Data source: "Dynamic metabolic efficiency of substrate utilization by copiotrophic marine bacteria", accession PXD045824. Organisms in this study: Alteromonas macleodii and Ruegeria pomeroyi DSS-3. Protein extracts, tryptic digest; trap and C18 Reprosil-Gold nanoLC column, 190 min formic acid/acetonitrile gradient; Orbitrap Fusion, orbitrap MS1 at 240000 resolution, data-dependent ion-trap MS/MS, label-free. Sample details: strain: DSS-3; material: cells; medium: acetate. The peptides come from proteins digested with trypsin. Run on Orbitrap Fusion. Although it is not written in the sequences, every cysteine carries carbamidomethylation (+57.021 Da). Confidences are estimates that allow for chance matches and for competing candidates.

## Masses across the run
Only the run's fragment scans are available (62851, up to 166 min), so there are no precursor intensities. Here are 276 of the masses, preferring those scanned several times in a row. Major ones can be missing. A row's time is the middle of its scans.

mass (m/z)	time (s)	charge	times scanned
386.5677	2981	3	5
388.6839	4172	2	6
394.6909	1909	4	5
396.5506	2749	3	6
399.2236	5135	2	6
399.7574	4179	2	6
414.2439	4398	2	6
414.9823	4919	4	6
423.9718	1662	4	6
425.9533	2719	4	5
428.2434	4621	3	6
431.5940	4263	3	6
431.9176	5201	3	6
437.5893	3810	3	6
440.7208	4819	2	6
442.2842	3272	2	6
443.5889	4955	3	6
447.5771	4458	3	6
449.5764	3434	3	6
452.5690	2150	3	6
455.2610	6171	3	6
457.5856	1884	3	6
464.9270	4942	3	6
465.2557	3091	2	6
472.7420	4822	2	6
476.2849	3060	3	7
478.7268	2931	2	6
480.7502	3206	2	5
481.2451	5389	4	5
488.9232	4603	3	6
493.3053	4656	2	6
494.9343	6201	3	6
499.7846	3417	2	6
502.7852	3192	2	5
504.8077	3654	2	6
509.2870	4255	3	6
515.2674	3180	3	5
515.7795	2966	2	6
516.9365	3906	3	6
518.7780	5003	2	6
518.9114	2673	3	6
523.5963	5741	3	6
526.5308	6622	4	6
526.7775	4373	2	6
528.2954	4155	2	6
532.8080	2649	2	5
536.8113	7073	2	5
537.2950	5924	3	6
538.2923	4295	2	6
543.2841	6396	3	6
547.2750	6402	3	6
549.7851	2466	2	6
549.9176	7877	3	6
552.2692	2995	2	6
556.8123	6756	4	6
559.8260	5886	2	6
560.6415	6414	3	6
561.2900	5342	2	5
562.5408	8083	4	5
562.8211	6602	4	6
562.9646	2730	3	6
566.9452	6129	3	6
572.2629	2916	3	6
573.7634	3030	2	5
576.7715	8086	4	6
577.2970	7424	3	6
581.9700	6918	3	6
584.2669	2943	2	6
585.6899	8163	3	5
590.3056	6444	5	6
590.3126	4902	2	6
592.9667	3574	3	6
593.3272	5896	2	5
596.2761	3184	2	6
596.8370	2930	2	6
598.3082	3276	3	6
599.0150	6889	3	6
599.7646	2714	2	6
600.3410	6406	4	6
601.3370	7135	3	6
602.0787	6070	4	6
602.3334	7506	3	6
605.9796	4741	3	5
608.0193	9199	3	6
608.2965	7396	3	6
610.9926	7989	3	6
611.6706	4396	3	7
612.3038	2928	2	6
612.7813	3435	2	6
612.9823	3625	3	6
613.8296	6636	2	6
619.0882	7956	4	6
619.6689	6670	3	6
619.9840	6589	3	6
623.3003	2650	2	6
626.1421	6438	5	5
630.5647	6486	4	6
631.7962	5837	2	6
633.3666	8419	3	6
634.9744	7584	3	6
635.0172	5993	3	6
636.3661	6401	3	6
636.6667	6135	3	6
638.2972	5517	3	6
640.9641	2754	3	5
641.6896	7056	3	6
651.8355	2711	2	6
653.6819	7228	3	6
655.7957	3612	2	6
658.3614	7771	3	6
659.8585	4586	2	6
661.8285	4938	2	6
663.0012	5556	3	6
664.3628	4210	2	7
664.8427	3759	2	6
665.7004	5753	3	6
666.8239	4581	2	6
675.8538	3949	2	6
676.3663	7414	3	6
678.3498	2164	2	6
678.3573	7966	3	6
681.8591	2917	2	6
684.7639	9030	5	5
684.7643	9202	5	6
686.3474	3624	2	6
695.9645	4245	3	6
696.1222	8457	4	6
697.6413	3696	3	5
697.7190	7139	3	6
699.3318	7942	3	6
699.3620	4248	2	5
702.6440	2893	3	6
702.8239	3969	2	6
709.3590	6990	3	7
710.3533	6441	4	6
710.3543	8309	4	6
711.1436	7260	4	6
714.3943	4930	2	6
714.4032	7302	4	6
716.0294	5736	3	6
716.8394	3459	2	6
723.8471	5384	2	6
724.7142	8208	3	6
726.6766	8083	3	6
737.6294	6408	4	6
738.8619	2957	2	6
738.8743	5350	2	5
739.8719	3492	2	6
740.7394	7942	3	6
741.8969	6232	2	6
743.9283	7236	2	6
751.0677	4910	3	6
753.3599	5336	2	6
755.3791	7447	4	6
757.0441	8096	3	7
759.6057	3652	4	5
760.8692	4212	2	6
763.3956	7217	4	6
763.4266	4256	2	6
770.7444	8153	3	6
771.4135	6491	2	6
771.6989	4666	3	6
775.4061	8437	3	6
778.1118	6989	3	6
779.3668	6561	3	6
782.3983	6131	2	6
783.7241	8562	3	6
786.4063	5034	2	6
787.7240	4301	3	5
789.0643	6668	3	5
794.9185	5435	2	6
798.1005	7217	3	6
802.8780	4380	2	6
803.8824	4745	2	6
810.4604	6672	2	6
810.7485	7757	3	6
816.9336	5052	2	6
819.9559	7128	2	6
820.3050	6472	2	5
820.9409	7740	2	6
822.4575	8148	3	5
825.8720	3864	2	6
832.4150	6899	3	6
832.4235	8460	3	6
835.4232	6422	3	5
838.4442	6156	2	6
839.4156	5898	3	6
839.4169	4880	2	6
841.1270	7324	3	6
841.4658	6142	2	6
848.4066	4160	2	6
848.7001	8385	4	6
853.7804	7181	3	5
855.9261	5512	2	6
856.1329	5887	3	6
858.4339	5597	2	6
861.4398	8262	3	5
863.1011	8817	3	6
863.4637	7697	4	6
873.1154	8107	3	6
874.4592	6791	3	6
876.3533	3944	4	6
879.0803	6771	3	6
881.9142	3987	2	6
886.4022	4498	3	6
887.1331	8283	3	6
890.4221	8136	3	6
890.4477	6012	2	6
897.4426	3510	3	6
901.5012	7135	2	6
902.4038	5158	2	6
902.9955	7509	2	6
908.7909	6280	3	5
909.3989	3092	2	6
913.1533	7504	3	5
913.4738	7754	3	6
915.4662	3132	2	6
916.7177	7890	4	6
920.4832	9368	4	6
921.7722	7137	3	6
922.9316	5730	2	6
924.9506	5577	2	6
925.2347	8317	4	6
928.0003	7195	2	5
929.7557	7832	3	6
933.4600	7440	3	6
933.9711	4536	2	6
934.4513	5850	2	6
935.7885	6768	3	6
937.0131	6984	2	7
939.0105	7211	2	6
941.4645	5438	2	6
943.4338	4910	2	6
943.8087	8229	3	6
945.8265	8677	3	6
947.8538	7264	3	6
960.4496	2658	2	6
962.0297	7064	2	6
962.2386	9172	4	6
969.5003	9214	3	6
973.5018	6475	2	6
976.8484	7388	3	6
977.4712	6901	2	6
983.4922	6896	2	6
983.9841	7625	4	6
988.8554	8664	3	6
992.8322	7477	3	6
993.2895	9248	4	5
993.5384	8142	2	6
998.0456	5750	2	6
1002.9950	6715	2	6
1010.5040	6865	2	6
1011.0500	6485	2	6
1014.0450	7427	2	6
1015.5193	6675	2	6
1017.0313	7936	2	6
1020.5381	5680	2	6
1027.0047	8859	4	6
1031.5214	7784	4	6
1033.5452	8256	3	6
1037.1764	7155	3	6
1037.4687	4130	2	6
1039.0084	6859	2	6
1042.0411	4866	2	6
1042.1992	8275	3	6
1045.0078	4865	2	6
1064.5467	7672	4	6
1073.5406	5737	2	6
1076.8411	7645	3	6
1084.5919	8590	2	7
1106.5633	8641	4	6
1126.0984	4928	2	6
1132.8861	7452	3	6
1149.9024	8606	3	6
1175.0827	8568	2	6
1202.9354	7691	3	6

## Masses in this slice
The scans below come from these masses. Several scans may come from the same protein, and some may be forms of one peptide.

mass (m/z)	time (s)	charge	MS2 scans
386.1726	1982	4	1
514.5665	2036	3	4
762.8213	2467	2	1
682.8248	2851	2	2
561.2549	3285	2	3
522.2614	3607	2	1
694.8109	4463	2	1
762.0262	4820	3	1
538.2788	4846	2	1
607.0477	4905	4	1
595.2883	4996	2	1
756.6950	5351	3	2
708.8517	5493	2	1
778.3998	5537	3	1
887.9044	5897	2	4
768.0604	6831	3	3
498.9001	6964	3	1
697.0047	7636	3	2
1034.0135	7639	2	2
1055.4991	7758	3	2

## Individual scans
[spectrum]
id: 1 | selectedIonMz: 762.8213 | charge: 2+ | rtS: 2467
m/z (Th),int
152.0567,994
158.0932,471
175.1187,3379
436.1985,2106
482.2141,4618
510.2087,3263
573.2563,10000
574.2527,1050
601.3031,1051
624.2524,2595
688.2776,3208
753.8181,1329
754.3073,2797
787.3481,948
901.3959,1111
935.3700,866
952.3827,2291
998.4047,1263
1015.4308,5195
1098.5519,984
Candidate: (-17.03)-QGFGHNNVDHCTR (confidence 99%)
Protein: Formate dehydrogenase, alpha subunit (SPO0834, Q5LV68)
Ion assignments:
  175.12 y(1)
  436.20 y(3)
  573.26 y(4)
  688.28 y(5)
  787.35 y(6)
  901.40 y(7)
  1015.43 y(8)
  510.21 b(5)
  624.25 b(6)
  952.38 b(9)
  158.09 y(1)-NH3
  998.40 y(8)-NH3
  935.37 b(9)-NH3
  482.21 a(5)
  753.82 precursor-H2O 2+
  754.31 precursor-NH3 2+

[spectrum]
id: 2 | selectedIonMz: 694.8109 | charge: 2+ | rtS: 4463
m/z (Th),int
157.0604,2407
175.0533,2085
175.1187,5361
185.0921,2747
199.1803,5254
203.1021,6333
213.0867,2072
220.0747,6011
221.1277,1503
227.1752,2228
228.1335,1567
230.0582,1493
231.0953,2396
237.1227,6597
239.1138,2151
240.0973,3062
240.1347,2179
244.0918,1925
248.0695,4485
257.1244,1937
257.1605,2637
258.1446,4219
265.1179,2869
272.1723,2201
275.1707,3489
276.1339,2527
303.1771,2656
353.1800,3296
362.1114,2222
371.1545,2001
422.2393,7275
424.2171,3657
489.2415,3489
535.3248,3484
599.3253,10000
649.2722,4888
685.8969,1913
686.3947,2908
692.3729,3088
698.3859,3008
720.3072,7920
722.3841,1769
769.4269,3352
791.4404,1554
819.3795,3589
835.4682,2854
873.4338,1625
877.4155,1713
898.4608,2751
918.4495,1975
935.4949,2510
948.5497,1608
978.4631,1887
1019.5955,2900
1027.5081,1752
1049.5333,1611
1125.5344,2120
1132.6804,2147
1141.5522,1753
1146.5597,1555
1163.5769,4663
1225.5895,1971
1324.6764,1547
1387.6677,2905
Candidate: CSNEEAYLFQK (confidence 99%)
Protein: Formate dehydrogenase, alpha subunit (SPO0834, Q5LV68)
Ion assignments:
  275.17 y(2)
  422.24 y(3)
  535.32 y(4)
  698.39 y(5)
  769.43 y(6)
  898.46 y(7)
  1027.51 y(8)
  1141.55 y(9)
  248.07 b(2)
  362.11 b(3)
  257.16 y(2)-H2O
  258.14 y(2)-NH3
  230.06 b(2)-H2O
  220.07 a(2)

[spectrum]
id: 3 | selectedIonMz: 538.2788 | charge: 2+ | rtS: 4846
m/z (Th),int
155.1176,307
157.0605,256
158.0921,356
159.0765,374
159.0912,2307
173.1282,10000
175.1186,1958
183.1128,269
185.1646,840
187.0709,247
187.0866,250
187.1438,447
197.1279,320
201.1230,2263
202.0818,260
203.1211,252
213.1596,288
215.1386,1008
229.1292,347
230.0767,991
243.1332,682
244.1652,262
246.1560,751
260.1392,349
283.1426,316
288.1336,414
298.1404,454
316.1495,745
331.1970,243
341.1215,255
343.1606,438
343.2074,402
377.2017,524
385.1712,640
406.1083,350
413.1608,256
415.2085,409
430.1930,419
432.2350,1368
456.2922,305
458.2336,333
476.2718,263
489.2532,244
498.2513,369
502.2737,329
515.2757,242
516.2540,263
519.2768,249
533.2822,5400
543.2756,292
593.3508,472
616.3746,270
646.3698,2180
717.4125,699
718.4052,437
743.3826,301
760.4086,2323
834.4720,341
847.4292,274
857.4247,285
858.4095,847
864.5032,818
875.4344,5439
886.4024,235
Candidate: SLDNITWAR (confidence 99%)
Protein: Formate dehydrogenase, alpha subunit (SPO0834, Q5LV68)
Ion assignments:
  175.12 y(1)
  246.16 y(2)
  432.24 y(3)
  533.28 y(4)
  646.37 y(5)
  760.41 y(6)
  875.43 y(7)
  201.12 b(2)
  316.15 b(3)
  430.19 b(4)
  543.28 b(5)
  158.09 y(1)-NH3
  229.13 y(2)-NH3
  415.21 y(3)-NH3
  515.28 y(4)-H2O
  516.25 y(4)-NH3
  743.38 y(6)-NH3
  857.42 y(7)-H2O
  858.41 y(7)-NH3
  183.11 b(2)-H2O
  298.14 b(3)-H2O
  173.13 a(2)
  187.14 internal-IT-CO
  197.13 internal-IT-H2O
  202.08 internal-DN-CO
  215.14 internal-IT
  230.08 internal-DN
  260.14 internal-TW-CO
  288.13 internal-TW
  343.16 internal-LDN
  159.09 W immonium

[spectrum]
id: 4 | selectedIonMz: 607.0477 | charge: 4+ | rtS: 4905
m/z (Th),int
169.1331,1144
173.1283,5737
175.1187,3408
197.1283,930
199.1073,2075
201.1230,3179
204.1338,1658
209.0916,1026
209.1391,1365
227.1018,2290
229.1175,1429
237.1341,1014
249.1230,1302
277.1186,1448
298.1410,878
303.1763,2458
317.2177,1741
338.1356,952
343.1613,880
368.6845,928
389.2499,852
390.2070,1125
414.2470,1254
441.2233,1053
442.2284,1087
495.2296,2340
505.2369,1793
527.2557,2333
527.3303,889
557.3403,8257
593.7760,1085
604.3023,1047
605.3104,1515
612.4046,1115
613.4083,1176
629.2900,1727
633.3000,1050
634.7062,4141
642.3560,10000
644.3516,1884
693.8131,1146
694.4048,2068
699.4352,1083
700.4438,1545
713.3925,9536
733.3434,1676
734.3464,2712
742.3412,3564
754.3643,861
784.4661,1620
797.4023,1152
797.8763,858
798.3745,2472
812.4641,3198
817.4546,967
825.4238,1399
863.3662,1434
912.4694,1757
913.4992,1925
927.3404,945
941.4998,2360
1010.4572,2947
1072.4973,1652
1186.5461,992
Candidate: RASVLDAVEPEANCSMHPATLR picked at isotope +1 (confidence 99%)
Protein: Formate dehydrogenase, alpha subunit (SPO0834, Q5LV68)
Ion assignments:
  175.12 y(1)
  389.25 y(3)
  557.34 y(5)
  694.40 y(6)
  912.47 y(8)
  1072.50 y(9)
  1186.55 y(10)
  593.78 y(10) 2+
  629.29 y(11) 2+
  693.81 y(12) 2+
  742.34 y(13) 2+
  495.23 y(13) 3+
  414.25 b(4)
  527.33 b(5)
  642.36 b(6)
  713.39 b(7)
  812.46 b(8)
  941.50 b(9)
  733.34 y(13)-H2O 2+
  784.47 a(8)
  199.11 internal-EP-CO
  201.12 internal-LD-CO
  209.09 internal-EP-H2O
  227.10 internal-EP
  229.12 internal-LD
  298.14 internal-PEA

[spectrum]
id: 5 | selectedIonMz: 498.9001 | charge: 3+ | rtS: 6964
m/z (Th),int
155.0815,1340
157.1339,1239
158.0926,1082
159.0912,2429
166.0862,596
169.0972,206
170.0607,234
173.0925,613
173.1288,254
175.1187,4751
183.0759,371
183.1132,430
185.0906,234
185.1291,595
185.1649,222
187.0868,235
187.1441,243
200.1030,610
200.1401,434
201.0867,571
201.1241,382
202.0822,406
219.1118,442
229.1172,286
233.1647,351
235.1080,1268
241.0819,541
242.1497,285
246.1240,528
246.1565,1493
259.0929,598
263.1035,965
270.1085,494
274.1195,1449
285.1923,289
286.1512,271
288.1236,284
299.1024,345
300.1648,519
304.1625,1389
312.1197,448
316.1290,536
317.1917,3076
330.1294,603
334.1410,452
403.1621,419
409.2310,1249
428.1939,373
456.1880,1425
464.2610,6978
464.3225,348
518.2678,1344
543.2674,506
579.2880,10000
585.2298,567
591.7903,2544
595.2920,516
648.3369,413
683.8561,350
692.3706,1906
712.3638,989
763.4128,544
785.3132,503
Candidate: EASWEEALDFAAR (confidence 99%)
Protein: Formate dehydrogenase, alpha subunit (SPO0834, Q5LV68)
Ion assignments:
  175.12 y(1)
  246.16 y(2)
  317.19 y(3)
  464.26 y(4)
  579.29 y(5)
  692.37 y(6)
  763.41 y(7)
  201.09 b(2)
  158.09 y(1)-NH3
  300.16 y(3)-NH3
  595.29 y(10)-H2O 2+
  183.08 b(2)-H2O
  270.11 b(3)-H2O
  456.19 b(4)-H2O
  585.23 b(5)-H2O
  785.31 b(7)-H2O
  173.09 a(2)
  157.13 internal-AL-CO
  185.13 internal-AL
  201.12 internal-LD-CO
  219.11 internal-FA
  229.12 internal-LD
  235.11 internal-DF-CO
  241.08 internal-EE-H2O
  246.12 internal-SW-CO
  259.09 internal-EE
  263.10 internal-DF
  274.12 internal-SW
  312.12 internal-EEA-H2O
  316.13 internal-WE
  330.13 internal-EEA
  334.14 internal-DFA
  403.16 internal-SWE
  159.09 W immonium

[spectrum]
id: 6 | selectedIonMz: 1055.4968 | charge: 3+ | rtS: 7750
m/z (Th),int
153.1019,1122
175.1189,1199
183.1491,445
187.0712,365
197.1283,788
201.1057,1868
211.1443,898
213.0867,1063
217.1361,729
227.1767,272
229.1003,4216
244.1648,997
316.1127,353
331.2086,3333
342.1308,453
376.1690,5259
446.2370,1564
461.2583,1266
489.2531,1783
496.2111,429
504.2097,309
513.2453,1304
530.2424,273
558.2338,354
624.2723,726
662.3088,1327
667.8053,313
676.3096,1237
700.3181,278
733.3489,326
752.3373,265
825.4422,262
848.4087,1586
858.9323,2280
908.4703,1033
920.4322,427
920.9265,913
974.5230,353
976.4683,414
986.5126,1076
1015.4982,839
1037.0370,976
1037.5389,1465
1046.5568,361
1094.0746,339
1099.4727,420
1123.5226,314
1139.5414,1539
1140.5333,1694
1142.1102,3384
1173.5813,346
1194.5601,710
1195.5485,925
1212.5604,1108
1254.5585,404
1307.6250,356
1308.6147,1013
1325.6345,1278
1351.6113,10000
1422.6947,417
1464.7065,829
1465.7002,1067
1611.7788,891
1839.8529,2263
Candidate: GQNNVQGASDAGLIPMFLPDYQSVTDDGVR (confidence 90%)
Protein: Formate dehydrogenase, alpha subunit (SPO0834, Q5LV68)
Ion assignments:
  175.12 y(1)
  331.21 y(3)
  446.24 y(4)
  662.31 y(6)
  848.41 y(8)
  976.47 y(9)
  1139.54 y(10)
  1254.56 y(11)
  1351.61 y(12)
  676.31 y(12) 2+
  1464.71 y(13)
  1611.78 y(14)
  1839.85 y(16)
  920.43 y(16) 2+
  513.25 b(5)
  1099.47 b(12)
  1212.56 b(13)
  1325.63 b(14)
  1422.69 b(15)
  496.21 b(5)-NH3
  624.27 b(6)-NH3
  752.34 b(8)-NH3
  1194.56 b(13)-H2O
  1307.63 b(14)-H2O
  1308.61 b(14)-NH3
  183.15 internal-IP-CO
  187.07 internal-DA
  201.11 internal-PM-CO
  211.14 internal-IP
  213.09 internal-PD
  227.18 internal-LI
  229.10 internal-PM
  376.17 internal-PMF
  489.25 internal-IPMF
  504.21 internal-PDYQ
  920.93 y(16) 2+ isotope
  1465.70 y(13) isotope

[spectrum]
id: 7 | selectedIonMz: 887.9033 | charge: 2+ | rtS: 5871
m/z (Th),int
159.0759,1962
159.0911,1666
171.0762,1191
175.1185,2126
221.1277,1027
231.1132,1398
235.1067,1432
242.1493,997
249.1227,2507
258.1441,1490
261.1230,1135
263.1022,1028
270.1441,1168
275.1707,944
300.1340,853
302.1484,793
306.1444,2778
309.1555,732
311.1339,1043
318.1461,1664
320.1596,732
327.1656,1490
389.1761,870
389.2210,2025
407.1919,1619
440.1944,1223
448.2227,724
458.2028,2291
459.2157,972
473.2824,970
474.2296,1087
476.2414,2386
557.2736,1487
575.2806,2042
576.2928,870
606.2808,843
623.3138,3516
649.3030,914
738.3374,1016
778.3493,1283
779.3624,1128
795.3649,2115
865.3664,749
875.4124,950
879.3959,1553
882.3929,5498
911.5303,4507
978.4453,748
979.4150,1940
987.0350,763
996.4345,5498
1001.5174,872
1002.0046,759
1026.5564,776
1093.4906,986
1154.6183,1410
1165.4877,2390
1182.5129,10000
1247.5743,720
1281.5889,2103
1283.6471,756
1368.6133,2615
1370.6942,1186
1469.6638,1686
Candidate: SAFTSVWNSGDFSNQK (confidence 99%)
Protein: Formate dehydrogenase, alpha subunit (SPO0834, Q5LV68)
Ion assignments:
  275.17 y(2)
  476.24 y(4)
  623.31 y(5)
  738.34 y(6)
  795.36 y(7)
  882.39 y(8)
  996.43 y(9)
  1182.51 y(10)
  1281.59 y(11)
  1368.61 y(12)
  1469.66 y(13)
  159.08 b(2)
  306.14 b(3)
  407.19 b(4)
  258.14 y(2)-NH3
  459.22 y(4)-NH3
  606.28 y(5)-NH3
  865.37 y(8)-NH3
  979.42 y(9)-NH3
  1165.49 y(10)-NH3
  575.28 b(6)-H2O
  879.40 precursor-NH3 2+
  221.13 internal-FT-CO
  231.11 internal-FT-H2O
  235.11 internal-FS
  249.12 internal-FT
  263.10 internal-DF
  302.15 internal-AFT-H2O
  320.16 internal-AFT
  159.09 W immonium

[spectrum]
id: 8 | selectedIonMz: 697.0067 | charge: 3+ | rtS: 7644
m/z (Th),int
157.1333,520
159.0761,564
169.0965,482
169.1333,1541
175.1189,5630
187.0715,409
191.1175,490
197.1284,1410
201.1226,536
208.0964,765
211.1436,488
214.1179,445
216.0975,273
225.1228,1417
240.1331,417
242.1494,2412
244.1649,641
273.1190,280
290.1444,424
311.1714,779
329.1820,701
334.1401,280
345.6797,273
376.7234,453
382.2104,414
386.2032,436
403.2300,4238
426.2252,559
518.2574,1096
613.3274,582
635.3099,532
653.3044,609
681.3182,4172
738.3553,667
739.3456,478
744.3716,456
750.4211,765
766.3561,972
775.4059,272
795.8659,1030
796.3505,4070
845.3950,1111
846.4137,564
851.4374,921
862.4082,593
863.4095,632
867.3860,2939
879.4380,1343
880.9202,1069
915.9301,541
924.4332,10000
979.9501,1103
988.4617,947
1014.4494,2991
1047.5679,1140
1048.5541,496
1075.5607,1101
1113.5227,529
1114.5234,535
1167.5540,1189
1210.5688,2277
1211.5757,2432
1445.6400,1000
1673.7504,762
Candidate: not identified

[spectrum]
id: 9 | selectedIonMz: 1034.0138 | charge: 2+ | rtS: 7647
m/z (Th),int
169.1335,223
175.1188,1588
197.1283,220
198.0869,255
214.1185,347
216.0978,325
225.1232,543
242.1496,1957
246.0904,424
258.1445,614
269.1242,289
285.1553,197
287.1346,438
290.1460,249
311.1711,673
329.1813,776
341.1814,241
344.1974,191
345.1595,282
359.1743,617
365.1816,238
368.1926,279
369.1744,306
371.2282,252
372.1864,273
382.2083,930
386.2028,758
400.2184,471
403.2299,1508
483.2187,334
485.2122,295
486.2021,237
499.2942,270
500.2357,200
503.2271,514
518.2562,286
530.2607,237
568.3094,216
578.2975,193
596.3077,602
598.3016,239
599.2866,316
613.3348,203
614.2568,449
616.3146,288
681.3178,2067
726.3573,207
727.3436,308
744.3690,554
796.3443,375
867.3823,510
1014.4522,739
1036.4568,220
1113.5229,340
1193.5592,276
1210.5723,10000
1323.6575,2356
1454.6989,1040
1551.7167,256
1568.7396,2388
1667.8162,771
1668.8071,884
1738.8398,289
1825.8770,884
Candidate: IQSAVNMLPVFADYDIDR (confidence 99%)
Protein: Co-chaperone DjlA N-terminal domain-containing protein (SPO0452, Q5LW90)
Ion assignments:
  175.12 y(1)
  290.15 y(2)
  403.23 y(3)
  518.26 y(4)
  681.32 y(5)
  796.34 y(6)
  867.38 y(7)
  1014.45 y(8)
  1113.52 y(9)
  1210.57 y(10)
  1323.66 y(11)
  1454.70 y(12)
  1568.74 y(13)
  1667.82 y(14)
  1738.84 y(15)
  1825.88 y(16)
  242.15 b(2)
  329.18 b(3)
  400.22 b(4)
  613.33 b(6)
  744.37 b(7)
  386.20 y(3)-NH3
  1551.72 y(13)-NH3
  225.12 b(2)-NH3
  311.17 b(3)-H2O
  382.21 b(4)-H2O
  596.31 b(6)-NH3
  726.36 b(7)-H2O
  727.34 b(7)-NH3
  169.13 internal-PV-CO
  197.13 internal-PV
  198.09 internal-QS-H2O
  214.12 internal-VN
  216.10 internal-QS
  246.09 internal-NM
  258.14 internal-SAV
  269.12 internal-QSA-H2O
  285.16 internal-AVN
  287.13 internal-QSA
  344.20 internal-PVF
  345.16 internal-VNM
  359.17 internal-NML
  372.19 internal-SAVN
  530.26 internal-PVFAD
  1668.81 y(14) isotope

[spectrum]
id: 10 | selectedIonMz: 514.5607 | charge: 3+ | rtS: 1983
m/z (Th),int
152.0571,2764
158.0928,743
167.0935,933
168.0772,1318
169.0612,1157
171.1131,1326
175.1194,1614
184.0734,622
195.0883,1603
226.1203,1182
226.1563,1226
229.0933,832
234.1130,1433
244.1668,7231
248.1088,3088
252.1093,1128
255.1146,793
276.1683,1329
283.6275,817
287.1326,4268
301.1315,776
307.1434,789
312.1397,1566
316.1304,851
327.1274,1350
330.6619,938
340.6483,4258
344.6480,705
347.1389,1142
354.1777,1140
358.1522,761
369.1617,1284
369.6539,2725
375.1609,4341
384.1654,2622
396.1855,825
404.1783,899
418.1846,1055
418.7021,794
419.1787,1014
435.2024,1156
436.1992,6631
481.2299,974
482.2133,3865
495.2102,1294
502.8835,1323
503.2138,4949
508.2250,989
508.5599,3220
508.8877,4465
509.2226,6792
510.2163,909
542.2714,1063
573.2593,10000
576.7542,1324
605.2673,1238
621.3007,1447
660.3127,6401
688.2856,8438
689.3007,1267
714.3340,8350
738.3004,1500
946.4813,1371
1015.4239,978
Relative to scan 1, the neutral mass is about 17.03 Da heavier. The peaks in common include scan 1's y(1), y(3), y(4) and y(5).
Candidate: QGFGHNNVDHCTR (confidence 99%)
Protein: Formate dehydrogenase, alpha subunit (SPO0834, Q5LV68)
Ion assignments:
  175.12 y(1)
  276.17 y(2)
  436.20 y(3)
  573.26 y(4)
  287.13 y(4) 2+
  688.29 y(5)
  344.65 y(5) 2+
  508.23 y(8) 2+
  576.75 y(9) 2+
  605.27 y(10) 2+
  418.18 y(3)-H2O
  168.08 b(2)-H2O
  169.06 b(2)-NH3
  316.13 b(3)-NH3
  509.22 b(5)-H2O
  510.22 b(5)-NH3
  255.11 b(5)-H2O 2+
  312.14 b(6)-H2O 2+
  738.30 b(7)-NH3
  369.16 b(7)-H2O 2+
  369.65 b(7)-NH3 2+
  158.09 a(2)
  508.56 precursor-H2O 3+
  508.89 precursor-NH3 3+
  167.09 internal-GH-CO
  195.09 internal-GH
  229.09 internal-NN
  252.11 internal-HN

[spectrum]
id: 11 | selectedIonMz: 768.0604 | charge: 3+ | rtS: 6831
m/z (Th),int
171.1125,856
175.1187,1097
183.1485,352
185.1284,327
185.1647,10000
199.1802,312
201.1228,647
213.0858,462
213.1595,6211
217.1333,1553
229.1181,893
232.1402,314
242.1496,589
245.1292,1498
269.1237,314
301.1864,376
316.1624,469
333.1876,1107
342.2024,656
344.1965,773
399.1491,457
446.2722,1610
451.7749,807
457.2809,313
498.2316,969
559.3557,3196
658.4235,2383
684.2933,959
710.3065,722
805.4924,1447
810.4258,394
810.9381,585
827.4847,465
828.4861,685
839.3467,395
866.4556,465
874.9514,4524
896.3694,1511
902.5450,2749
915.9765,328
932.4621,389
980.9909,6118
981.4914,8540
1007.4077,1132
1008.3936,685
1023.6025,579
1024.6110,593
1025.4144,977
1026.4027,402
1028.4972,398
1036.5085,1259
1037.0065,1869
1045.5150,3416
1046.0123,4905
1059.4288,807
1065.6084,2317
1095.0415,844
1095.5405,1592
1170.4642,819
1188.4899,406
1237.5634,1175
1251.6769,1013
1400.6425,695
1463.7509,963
Candidate: IVEPDERPDADYPFVLITGR (confidence 99%)
Protein: Formate dehydrogenase, alpha subunit (SPO0834, Q5LV68)
Ion assignments:
  175.12 y(1)
  232.14 y(2)
  333.19 y(3)
  446.27 y(4)
  559.36 y(5)
  658.42 y(6)
  805.49 y(7)
  902.55 y(8)
  451.77 y(8) 2+
  1065.61 y(9)
  1251.68 y(11)
  1463.75 y(13)
  810.43 y(14) 2+
  874.95 y(15) 2+
  932.46 y(16) 2+
  980.99 y(17) 2+
  1045.52 y(18) 2+
  1095.04 y(19) 2+
  213.16 b(2)
  342.20 b(3)
  1237.56 b(11)
  1400.64 b(12)
  316.16 y(3)-NH3
  1036.51 y(18)-H2O 2+
  1037.01 y(18)-NH3 2+
  185.16 a(2)
  201.12 internal-VE-CO
  213.09 internal-PD
  217.13 internal-PF-CO
  229.12 internal-VE
  245.13 internal-PF
  344.20 internal-PFV
  399.15 internal-PDAD
  457.28 internal-PFVL
  498.23 internal-PDER
  710.31 internal-PDERPD
  981.49 y(17) 2+ isotope
  1046.01 y(18) 2+ isotope
  1095.54 y(19) 2+ isotope

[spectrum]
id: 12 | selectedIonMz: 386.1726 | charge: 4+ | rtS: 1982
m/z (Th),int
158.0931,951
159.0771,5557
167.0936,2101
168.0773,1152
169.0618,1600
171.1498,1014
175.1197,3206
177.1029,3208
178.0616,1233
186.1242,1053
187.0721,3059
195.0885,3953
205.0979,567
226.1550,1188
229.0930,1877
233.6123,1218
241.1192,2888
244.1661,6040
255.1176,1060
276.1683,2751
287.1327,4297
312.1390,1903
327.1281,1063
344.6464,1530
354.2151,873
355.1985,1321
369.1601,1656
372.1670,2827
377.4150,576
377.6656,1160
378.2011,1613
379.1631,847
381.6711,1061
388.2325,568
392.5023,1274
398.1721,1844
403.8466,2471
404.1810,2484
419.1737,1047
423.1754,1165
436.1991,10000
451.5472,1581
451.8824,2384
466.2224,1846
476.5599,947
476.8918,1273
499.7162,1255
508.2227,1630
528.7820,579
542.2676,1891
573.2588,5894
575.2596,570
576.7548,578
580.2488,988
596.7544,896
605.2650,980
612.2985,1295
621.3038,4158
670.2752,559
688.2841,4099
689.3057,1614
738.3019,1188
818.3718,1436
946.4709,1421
The same neutral mass as scan 10, in a different charge state and at about the same time. The peaks in common include scan 10's y(3), y(4), y(4) 2+, y(5), y(5) 2+, y(8) 2+, y(9) 2+ and y(10) 2+.
Candidate: QGFGHNNVDHCTR (confidence 99%)
Protein: Formate dehydrogenase, alpha subunit (SPO0834, Q5LV68)
Ion assignments:
  175.12 y(1)
  276.17 y(2)
  436.20 y(3)
  573.26 y(4)
  287.13 y(4) 2+
  688.28 y(5)
  344.65 y(5) 2+
  508.22 y(8) 2+
  576.75 y(9) 2+
  605.27 y(10) 2+
  403.85 y(10) 3+
  419.17 y(3)-NH3
  670.28 y(5)-H2O
  499.72 y(8)-NH3 2+
  596.75 y(10)-NH3 2+
  168.08 b(2)-H2O
  169.06 b(2)-NH3
  372.17 b(4)-H2O
  255.12 b(5)-H2O 2+
  312.14 b(6)-H2O 2+
  738.30 b(7)-NH3
  369.16 b(7)-H2O 2+
  158.09 a(2)
  381.67 precursor-H2O 4+
  167.09 internal-GH-CO
  177.10 internal-GF-CO
  195.09 internal-GH
  205.10 internal-GF
  229.09 internal-NN
  423.18 internal-GHNN
  404.18 y(10) 3+ isotope

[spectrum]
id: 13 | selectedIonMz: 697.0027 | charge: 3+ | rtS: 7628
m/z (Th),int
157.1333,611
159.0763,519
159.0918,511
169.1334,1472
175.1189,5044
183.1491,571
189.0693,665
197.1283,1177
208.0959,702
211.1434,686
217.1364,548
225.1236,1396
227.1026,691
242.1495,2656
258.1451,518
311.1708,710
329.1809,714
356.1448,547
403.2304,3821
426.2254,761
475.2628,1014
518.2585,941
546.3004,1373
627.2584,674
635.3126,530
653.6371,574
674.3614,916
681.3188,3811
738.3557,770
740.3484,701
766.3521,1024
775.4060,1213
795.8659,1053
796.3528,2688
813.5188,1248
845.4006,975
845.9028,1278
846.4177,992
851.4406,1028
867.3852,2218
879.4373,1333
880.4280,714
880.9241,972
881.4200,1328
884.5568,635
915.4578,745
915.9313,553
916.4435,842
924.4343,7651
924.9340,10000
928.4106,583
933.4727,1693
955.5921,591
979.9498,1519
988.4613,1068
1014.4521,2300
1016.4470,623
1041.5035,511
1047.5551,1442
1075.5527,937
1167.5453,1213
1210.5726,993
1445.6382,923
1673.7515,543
Candidate: unknown

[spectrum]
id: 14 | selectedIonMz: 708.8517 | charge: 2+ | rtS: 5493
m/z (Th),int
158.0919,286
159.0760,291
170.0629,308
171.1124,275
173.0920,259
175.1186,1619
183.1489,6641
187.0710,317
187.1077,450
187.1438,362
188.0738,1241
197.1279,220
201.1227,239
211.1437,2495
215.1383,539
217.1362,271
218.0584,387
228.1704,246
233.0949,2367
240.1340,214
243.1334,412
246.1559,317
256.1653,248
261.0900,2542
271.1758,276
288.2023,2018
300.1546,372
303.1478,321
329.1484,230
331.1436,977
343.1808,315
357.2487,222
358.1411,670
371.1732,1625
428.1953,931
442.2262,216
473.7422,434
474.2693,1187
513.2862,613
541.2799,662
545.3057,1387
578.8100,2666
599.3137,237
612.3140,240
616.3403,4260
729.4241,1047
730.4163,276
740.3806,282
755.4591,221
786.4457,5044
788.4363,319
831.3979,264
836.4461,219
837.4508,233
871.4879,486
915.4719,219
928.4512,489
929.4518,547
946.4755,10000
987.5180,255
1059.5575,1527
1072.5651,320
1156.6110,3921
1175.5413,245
Candidate: MEPICGIAAGELR (confidence 99%)
Protein: Formate dehydrogenase, alpha subunit (SPO0834, Q5LV68)
Ion assignments:
  175.12 y(1)
  288.20 y(2)
  474.27 y(4)
  545.31 y(5)
  616.34 y(6)
  729.42 y(7)
  786.45 y(8)
  946.48 y(9)
  473.74 y(9) 2+
  1059.56 y(10)
  1156.61 y(11)
  578.81 y(11) 2+
  261.09 b(2)
  358.14 b(3)
  158.09 y(1)-NH3
  271.18 y(2)-NH3
  599.31 y(6)-NH3
  929.45 y(9)-NH3
  233.09 a(2)
  159.08 internal-GE-CO
  171.11 internal-GI
  183.15 internal-PI-CO
  187.07 internal-GE
  211.14 internal-PI
  215.14 internal-EL-CO
  218.06 internal-CG
  243.13 internal-EL
  256.17 internal-IAA
  300.15 internal-GEL
  331.14 internal-ICG
  371.17 internal-PIC
  428.20 internal-PICG
  541.28 internal-PICGI
  612.31 internal-PICGIA

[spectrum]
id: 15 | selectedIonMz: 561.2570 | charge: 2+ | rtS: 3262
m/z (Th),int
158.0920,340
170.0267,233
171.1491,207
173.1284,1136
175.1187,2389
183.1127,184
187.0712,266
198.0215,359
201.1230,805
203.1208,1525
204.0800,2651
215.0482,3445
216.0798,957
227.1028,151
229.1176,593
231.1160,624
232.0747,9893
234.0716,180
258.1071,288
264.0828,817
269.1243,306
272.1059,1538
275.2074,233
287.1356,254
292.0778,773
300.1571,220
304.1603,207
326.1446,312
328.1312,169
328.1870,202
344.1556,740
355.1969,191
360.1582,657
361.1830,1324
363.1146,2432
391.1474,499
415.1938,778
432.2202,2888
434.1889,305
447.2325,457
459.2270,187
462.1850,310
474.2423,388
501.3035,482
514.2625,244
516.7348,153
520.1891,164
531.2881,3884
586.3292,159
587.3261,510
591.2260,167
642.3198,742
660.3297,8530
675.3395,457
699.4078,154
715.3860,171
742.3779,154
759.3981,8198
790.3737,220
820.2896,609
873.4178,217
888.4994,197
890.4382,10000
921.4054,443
Candidate: ACMVEVAGER (confidence 99%)
Protein: Formate dehydrogenase, alpha subunit (SPO0834, Q5LV68)
Ion assignments:
  175.12 y(1)
  304.16 y(2)
  361.18 y(3)
  432.22 y(4)
  531.29 y(5)
  660.33 y(6)
  759.40 y(7)
  890.44 y(8)
  232.07 b(2)
  363.11 b(3)
  462.19 b(4)
  591.23 b(5)
  158.09 y(1)-NH3
  287.14 y(2)-NH3
  344.16 y(3)-NH3
  415.19 y(4)-NH3
  514.26 y(5)-NH3
  642.32 y(6)-H2O
  742.38 y(7)-NH3
  873.42 y(8)-NH3
  516.73 y(9)-H2O 2+
  204.08 a(2)
  434.19 a(4)
  187.07 internal-GE
  201.12 internal-VE-CO
  203.12 internal-MV-CO
  229.12 internal-VE
  231.12 internal-MV
  258.11 internal-AGE
  264.08 internal-CM-CO
  292.08 internal-CM
  300.16 internal-EVA
  328.19 internal-VEV
  360.16 internal-MVE
  391.15 internal-CMV
  459.23 internal-MVEV
  520.19 internal-CMVE
Probable co-eluting peptide: DGRECSDFQINGQR, 3+, precursor 561.25. Ions: y(4) 474.24, y(5) 587.33, y(6) 715.39, b(7) 820.29

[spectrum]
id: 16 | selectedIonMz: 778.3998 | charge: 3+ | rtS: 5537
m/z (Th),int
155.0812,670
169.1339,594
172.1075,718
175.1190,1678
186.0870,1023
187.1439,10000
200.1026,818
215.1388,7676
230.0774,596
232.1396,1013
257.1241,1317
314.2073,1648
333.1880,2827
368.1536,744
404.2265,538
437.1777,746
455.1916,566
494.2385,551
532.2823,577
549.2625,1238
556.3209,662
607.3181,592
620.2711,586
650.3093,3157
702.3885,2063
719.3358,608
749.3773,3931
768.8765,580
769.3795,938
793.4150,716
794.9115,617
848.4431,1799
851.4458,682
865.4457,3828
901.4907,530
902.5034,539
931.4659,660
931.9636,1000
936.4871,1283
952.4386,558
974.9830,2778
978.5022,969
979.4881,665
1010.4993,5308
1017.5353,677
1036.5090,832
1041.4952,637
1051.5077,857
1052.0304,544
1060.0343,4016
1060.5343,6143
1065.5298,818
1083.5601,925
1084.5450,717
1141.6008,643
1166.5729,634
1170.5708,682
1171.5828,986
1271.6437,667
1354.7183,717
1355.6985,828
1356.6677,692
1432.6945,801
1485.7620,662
Candidate: TLVASCIRPVAEGMVVTTDSAR (confidence 99%)
Protein: Formate dehydrogenase, alpha subunit (SPO0834, Q5LV68)
Ion assignments:
  175.12 y(1)
  333.19 y(3)
  549.26 y(5)
  650.31 y(6)
  749.38 y(7)
  848.44 y(8)
  979.49 y(9)
  1036.51 y(10)
  794.91 y(15) 2+
  851.45 y(16) 2+
  931.47 y(17) 2+
  974.98 y(18) 2+
  1010.50 y(19) 2+
  1060.03 y(20) 2+
  215.14 b(2)
  314.21 b(3)
  901.49 b(8)
  1354.72 b(13)
  1485.76 b(14)
  187.14 a(2)
  931.96 y(17) 2+ isotope
  1060.53 y(20) 2+ isotope
Probable co-eluting peptide: AMGVGDGHQVVVYDSLGLQSAAR, 3+, precursor 777.39. Ions: y(4) 404.23, y(5) 532.28, y(7) 702.39, y(9) 902.50, y(10) 1017.54

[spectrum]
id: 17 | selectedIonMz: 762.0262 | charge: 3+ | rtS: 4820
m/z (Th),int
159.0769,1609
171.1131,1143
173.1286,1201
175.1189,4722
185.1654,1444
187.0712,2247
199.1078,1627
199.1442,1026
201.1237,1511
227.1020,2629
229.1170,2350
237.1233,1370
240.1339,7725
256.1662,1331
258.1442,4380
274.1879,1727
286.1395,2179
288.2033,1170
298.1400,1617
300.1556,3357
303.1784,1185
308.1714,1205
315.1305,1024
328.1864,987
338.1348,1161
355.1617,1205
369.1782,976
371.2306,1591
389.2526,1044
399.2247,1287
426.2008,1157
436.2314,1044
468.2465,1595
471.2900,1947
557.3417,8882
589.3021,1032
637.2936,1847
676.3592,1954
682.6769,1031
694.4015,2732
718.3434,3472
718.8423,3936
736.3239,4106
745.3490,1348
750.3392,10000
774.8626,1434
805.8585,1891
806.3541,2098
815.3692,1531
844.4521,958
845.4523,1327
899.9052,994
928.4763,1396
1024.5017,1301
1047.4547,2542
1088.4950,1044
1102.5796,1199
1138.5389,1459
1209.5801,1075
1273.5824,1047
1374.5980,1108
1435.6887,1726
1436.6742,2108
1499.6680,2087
Candidate: ASVLDAVEPEANCSM(+15.99)HPATLR (confidence 99%)
Protein: Formate dehydrogenase, alpha subunit (SPO0834, Q5LV68)
Ion assignments:
  175.12 y(1)
  288.20 y(2)
  389.25 y(3)
  557.34 y(5)
  694.40 y(6)
  928.48 y(8)
  1088.50 y(9)
  1273.58 y(11)
  637.29 y(11) 2+
  1499.67 y(13)
  750.34 y(13) 2+
  899.91 y(16) 2+
  159.08 b(2)
  258.14 b(3)
  371.23 b(4)
  1024.50 y(9)-CH4SO
  1138.54 y(10)-CH4SO
  1209.58 y(11)-CH4SO
  718.34 y(13)-CH4SO 2+
  805.86 y(14)-H2O 2+
  806.35 y(14)-NH3 2+
  240.13 b(3)-H2O
  468.25 b(5)-H2O
  187.07 internal-DA
  199.11 internal-EP-CO
  201.12 internal-LD-CO
  227.10 internal-EP
  229.12 internal-LD
  286.14 internal-DAV
  298.14 internal-PEA
  300.16 internal-LDA
  315.13 internal-EAN
  328.19 internal-VLD
  399.22 internal-VLDA
  718.84 y(13)-CH4SO 2+ isotope
Probable co-eluting peptide: AVHGALQPEFPNLK, 2+, precursor 760.92. Ions: b(2) 171.11, b(3) 308.17, b(5) 436.23, y(4) 471.29, y(7) 844.45

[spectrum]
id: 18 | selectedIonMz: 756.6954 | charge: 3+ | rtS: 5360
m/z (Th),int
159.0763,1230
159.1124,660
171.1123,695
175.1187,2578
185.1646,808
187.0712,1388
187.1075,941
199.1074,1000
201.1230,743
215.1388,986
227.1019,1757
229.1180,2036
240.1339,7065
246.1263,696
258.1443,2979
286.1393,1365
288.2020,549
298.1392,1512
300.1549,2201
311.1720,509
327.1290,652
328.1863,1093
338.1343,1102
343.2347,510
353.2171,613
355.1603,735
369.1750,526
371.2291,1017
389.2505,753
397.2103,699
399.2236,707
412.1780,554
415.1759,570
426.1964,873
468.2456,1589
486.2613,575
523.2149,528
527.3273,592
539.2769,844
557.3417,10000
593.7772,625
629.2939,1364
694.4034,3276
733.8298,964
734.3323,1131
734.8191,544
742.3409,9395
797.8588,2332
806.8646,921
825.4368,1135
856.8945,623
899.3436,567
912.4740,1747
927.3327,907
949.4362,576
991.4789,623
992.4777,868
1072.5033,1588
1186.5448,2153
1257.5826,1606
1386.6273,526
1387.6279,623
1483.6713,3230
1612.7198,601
Compared with scan 17, this peptide measures about 15.99 Da lighter. The peaks in common include that scan's b(2), b(3), b(4), y(1), y(2), y(3), y(5) and y(6). Moved by the same mass, divided by the ion's charge: that scan's y(8) to 912.47, y(9) to 1072.50, y(11) to 1257.58, y(11) 2+ to 629.29, y(13) to 1483.67.
Candidate: ASVLDAVEPEANCSMHPATLR (confidence 99%)
Protein: Formate dehydrogenase, alpha subunit (SPO0834, Q5LV68)
Ion assignments:
  175.12 y(1)
  288.20 y(2)
  389.25 y(3)
  557.34 y(5)
  694.40 y(6)
  825.44 y(7)
  912.47 y(8)
  1072.50 y(9)
  1186.54 y(10)
  593.78 y(10) 2+
  1257.58 y(11)
  629.29 y(11) 2+
  1386.63 y(12)
  1483.67 y(13)
  742.34 y(13) 2+
  1612.72 y(14)
  806.86 y(14) 2+
  949.44 y(17) 2+
  159.08 b(2)
  258.14 b(3)
  371.23 b(4)
  486.26 b(5)
  733.83 y(13)-NH3 2+
  797.86 y(14)-H2O 2+
  240.13 b(3)-H2O
  353.22 b(4)-H2O
  468.25 b(5)-H2O
  539.28 b(6)-H2O
  343.23 a(4)
  159.11 internal-SV-CO
  171.11 internal-AV
  187.07 internal-DA
  187.11 internal-SV
  199.11 internal-EP-CO
  201.12 internal-LD-CO
  215.14 internal-TL
  227.10 internal-EP
  229.12 internal-LD
  286.14 internal-DAV
  298.14 internal-PEA
  300.15 internal-LDA
  328.19 internal-VLD
  397.21 internal-AVEP
  399.22 internal-VLDA
  734.33 y(13)-NH3 2+ isotope
  1387.63 y(12) isotope

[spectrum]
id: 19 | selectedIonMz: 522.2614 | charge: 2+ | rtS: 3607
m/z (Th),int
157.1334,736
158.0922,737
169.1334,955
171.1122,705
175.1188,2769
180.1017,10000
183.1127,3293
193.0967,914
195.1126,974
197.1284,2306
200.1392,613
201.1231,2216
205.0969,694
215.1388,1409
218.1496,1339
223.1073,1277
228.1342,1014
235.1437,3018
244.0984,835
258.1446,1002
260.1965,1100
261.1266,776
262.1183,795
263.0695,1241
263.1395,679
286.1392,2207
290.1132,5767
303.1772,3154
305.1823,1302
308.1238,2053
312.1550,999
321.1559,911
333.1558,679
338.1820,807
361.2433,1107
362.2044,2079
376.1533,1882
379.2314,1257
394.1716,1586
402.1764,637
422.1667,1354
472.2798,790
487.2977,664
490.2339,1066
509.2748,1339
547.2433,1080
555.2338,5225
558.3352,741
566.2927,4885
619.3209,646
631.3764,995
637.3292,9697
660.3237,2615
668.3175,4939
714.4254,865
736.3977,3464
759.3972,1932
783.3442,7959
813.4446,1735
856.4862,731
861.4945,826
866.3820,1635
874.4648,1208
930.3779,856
Candidate: GSYVAGFGSAK (confidence 99%)
Protein: Formate dehydrogenase, alpha subunit (SPO0834, Q5LV68)
Ion assignments:
  218.15 y(2)
  305.18 y(3)
  362.20 y(4)
  509.27 y(5)
  566.29 y(6)
  637.33 y(7)
  736.40 y(8)
  308.12 b(3)
  200.14 y(2)-H2O
  201.12 y(2)-NH3
  619.32 y(7)-H2O
  290.11 b(3)-H2O
  228.13 internal-VAG
  262.12 internal-GFG
  333.16 internal-AGFG
Probable co-eluting peptide: LM(+15.99)DLGCYR, 2+, precursor 522.24. Ions: y(1) 175.12, b(2) 261.13, y(2) 338.18, b(3) 376.15, y(4) 555.23, y(5) 668.32, y(6) 783.34, y(7) 930.38

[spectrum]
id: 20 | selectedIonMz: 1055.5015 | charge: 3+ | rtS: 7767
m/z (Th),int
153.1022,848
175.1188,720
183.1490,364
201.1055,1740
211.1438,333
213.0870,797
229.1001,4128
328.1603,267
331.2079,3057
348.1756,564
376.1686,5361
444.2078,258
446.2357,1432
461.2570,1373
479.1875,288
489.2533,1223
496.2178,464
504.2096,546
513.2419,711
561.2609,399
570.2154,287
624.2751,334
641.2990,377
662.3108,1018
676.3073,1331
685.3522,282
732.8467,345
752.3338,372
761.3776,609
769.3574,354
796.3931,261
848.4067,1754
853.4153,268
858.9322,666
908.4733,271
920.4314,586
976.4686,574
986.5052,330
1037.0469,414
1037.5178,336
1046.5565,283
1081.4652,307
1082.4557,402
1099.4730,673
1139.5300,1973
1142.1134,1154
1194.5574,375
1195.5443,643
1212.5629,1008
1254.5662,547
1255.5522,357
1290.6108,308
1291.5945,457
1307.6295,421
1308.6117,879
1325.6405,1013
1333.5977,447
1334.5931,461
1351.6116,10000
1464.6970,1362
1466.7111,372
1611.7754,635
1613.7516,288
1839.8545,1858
The same precursor as scan 6 and at about the same time. Recurring here: that scan's y(10), y(11), y(12), y(12) 2+, y(13), y(14), y(16) and y(16) 2+.
Candidate: GQNNVQGASDAGLIPMFLPDYQSVTDDGVR (confidence 98%)
Protein: Formate dehydrogenase, alpha subunit (SPO0834, Q5LV68)
Ion assignments:
  175.12 y(1)
  331.21 y(3)
  446.24 y(4)
  561.26 y(5)
  662.31 y(6)
  761.38 y(7)
  848.41 y(8)
  976.47 y(9)
  1139.53 y(10)
  1254.57 y(11)
  1351.61 y(12)
  676.31 y(12) 2+
  1464.70 y(13)
  732.85 y(13) 2+
  1611.78 y(14)
  1839.85 y(16)
  920.43 y(16) 2+
  513.24 b(5)
  641.30 b(6)
  769.36 b(8)
  1099.47 b(12)
  1212.56 b(13)
  1325.64 b(14)
  1333.60 y(12)-H2O
  1334.59 y(12)-NH3
  496.22 b(5)-NH3
  624.28 b(6)-NH3
  752.33 b(8)-NH3
  1081.47 b(12)-H2O
  1082.46 b(12)-NH3
  1194.56 b(13)-H2O
  1307.63 b(14)-H2O
  1308.61 b(14)-NH3
  183.15 internal-IP-CO
  201.11 internal-PM-CO
  211.14 internal-IP
  213.09 internal-PD
  229.10 internal-PM
  328.16 internal-NNV
  376.17 internal-PMF
  489.25 internal-IPMF
  504.21 internal-PDYQ

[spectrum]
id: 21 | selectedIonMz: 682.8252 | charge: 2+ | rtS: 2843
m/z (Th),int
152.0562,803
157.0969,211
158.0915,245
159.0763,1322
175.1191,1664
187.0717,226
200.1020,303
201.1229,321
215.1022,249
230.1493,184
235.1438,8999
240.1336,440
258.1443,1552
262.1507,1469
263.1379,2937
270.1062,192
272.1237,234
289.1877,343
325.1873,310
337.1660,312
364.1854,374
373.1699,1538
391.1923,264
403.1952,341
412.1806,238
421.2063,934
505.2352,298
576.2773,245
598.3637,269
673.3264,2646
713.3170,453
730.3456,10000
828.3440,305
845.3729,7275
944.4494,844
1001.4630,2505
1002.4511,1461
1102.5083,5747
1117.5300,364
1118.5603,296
Candidate: YVTGVDGPANESR (confidence 99%)
Protein: Formate dehydrogenase, alpha subunit (SPO0834, Q5LV68)
Ion assignments:
  175.12 y(1)
  262.15 y(2)
  391.19 y(3)
  505.24 y(4)
  576.28 y(5)
  673.33 y(6)
  337.17 y(6) 2+
  730.35 y(7)
  845.37 y(8)
  944.45 y(9)
  1001.46 y(10)
  1102.51 y(11)
  263.14 b(2)
  364.19 b(3)
  421.21 b(4)
  158.09 y(1)-NH3
  713.32 y(7)-NH3
  828.34 y(8)-NH3
  403.20 b(4)-H2O
  235.14 a(2)
  157.10 internal-GV
  159.08 internal-TG
  201.12 internal-VT
  215.10 internal-VD
  240.13 internal-VTG-H2O
  258.14 internal-VTG
  270.11 internal-DGP
  272.12 internal-GVD
  373.17 internal-TGVD
  412.18 internal-PANE

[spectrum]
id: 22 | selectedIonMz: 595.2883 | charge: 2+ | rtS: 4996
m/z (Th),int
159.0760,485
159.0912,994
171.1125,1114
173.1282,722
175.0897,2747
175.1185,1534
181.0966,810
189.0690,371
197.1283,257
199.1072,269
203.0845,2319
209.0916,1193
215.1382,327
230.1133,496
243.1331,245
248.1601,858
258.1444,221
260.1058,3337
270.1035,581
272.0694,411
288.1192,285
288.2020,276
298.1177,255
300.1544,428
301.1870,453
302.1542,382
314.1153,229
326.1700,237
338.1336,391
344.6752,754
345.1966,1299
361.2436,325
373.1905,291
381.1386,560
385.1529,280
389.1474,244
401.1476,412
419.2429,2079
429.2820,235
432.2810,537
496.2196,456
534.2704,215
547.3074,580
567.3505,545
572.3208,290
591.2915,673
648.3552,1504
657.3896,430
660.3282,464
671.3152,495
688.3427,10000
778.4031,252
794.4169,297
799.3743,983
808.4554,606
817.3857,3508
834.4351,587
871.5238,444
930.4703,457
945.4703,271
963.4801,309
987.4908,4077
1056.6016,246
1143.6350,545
Candidate: AMGIEPGDMIR (confidence 99%)
Protein: Formate dehydrogenase, alpha subunit (SPO0834, Q5LV68)
Ion assignments:
  175.12 y(1)
  288.20 y(2)
  419.24 y(3)
  534.27 y(4)
  591.29 y(5)
  688.34 y(6)
  344.68 y(6) 2+
  817.39 y(7)
  930.47 y(8)
  987.49 y(9)
  203.08 b(2)
  260.11 b(3)
  373.19 b(4)
  671.32 y(6)-NH3
  799.37 y(7)-H2O
  175.09 a(2)
  345.20 a(4)
  171.11 internal-GI
  189.07 internal-MG
  215.14 internal-IE-CO
  243.13 internal-IE
  300.15 internal-GIE
  302.15 internal-MGI
  401.15 internal-PGDM

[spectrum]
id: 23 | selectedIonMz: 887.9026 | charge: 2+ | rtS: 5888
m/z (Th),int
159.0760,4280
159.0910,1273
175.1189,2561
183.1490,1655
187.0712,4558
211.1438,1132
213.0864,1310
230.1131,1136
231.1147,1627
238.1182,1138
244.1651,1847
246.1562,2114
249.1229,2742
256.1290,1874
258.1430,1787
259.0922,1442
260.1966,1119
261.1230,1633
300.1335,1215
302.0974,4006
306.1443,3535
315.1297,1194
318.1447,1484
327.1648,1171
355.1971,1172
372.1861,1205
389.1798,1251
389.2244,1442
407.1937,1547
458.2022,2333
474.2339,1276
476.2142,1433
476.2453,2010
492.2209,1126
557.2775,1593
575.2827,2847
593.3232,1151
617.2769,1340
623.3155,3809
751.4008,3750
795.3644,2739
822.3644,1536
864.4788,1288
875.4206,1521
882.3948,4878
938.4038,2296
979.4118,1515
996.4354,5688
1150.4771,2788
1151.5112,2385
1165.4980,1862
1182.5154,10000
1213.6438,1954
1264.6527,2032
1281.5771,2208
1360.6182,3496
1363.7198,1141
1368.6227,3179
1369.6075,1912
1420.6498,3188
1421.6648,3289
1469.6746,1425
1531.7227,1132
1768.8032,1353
Same precursor as scan 7 and at about the same time. Shared peaks include that scan's y(5), y(7), y(8), y(9), y(10), y(11), y(12) and y(13).
Candidate: SAFTSVWNSGDFSNQK (confidence 99%)
Protein: Formate dehydrogenase, alpha subunit (SPO0834, Q5LV68)
Ion assignments:
  476.25 y(4)
  623.32 y(5)
  795.36 y(7)
  882.39 y(8)
  996.44 y(9)
  1182.52 y(10)
  1281.58 y(11)
  1368.62 y(12)
  1469.67 y(13)
  159.08 b(2)
  306.14 b(3)
  407.19 b(4)
  258.14 y(2)-NH3
  372.19 y(3)-NH3
  979.41 y(9)-NH3
  1165.50 y(10)-NH3
  389.18 b(4)-H2O
  476.21 b(5)-H2O
  575.28 b(6)-H2O
  231.11 internal-FT-H2O
  249.12 internal-FT
  474.23 internal-TSVW
  159.09 W immonium

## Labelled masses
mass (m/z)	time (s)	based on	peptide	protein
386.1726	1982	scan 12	QGFGHNNVDHCTR	Formate dehydrogenase, alpha subunit (Q5LV68)
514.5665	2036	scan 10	QGFGHNNVDHCTR	Formate dehydrogenase, alpha subunit (Q5LV68)
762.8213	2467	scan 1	(-17.03)-QGFGHNNVDHCTR	Formate dehydrogenase, alpha subunit (Q5LV68)
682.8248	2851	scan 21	YVTGVDGPANESR	Formate dehydrogenase, alpha subunit (Q5LV68)
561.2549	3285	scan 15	ACMVEVAGER	Formate dehydrogenase, alpha subunit (Q5LV68)
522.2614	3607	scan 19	GSYVAGFGSAK	Formate dehydrogenase, alpha subunit (Q5LV68)
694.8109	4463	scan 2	CSNEEAYLFQK	Formate dehydrogenase, alpha subunit (Q5LV68)
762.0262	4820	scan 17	ASVLDAVEPEANCSM(+15.99)HPATLR	Formate dehydrogenase, alpha subunit (Q5LV68)
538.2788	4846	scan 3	SLDNITWAR	Formate dehydrogenase, alpha subunit (Q5LV68)
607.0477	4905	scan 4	RASVLDAVEPEANCSMHPATLR picked at isotope +1	Formate dehydrogenase, alpha subunit (Q5LV68)
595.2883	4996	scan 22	AMGIEPGDMIR	Formate dehydrogenase, alpha subunit (Q5LV68)
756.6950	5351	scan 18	ASVLDAVEPEANCSMHPATLR	Formate dehydrogenase, alpha subunit (Q5LV68)
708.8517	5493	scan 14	MEPICGIAAGELR	Formate dehydrogenase, alpha subunit (Q5LV68)
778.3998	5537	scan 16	TLVASCIRPVAEGMVVTTDSAR	Formate dehydrogenase, alpha subunit (Q5LV68)
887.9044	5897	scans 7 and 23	SAFTSVWNSGDFSNQK	Formate dehydrogenase, alpha subunit (Q5LV68)
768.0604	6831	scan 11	IVEPDERPDADYPFVLITGR	Formate dehydrogenase, alpha subunit (Q5LV68)
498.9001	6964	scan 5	EASWEEALDFAAR	Formate dehydrogenase, alpha subunit (Q5LV68)
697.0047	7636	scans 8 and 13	not assigned	-
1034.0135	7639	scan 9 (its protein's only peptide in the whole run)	IQSAVNMLPVFADYDIDR	Co-chaperone DjlA N-terminal domain-containing protein (Q5LW90) (rests on one peptide)
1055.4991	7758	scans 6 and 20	GQNNVQGASDAGLIPMFLPDYQSVTDDGVR	Formate dehydrogenase, alpha subunit (Q5LV68)

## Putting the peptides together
- Scans 1, 2, 3, 4, 5, 6, 7, 10, 11, 12, 14, 15, 16, 17, 18, 19, 20, 21, 22 and 23: 15 peptides of Formate dehydrogenase, alpha subunit (SPO0834, Q5LV68). These scans cover residues 57-88, 257-269, 314-326, 336-357, 361-373, 502-514, 569-614, 746-754, 794-813 and 826-858 of its 925 residues.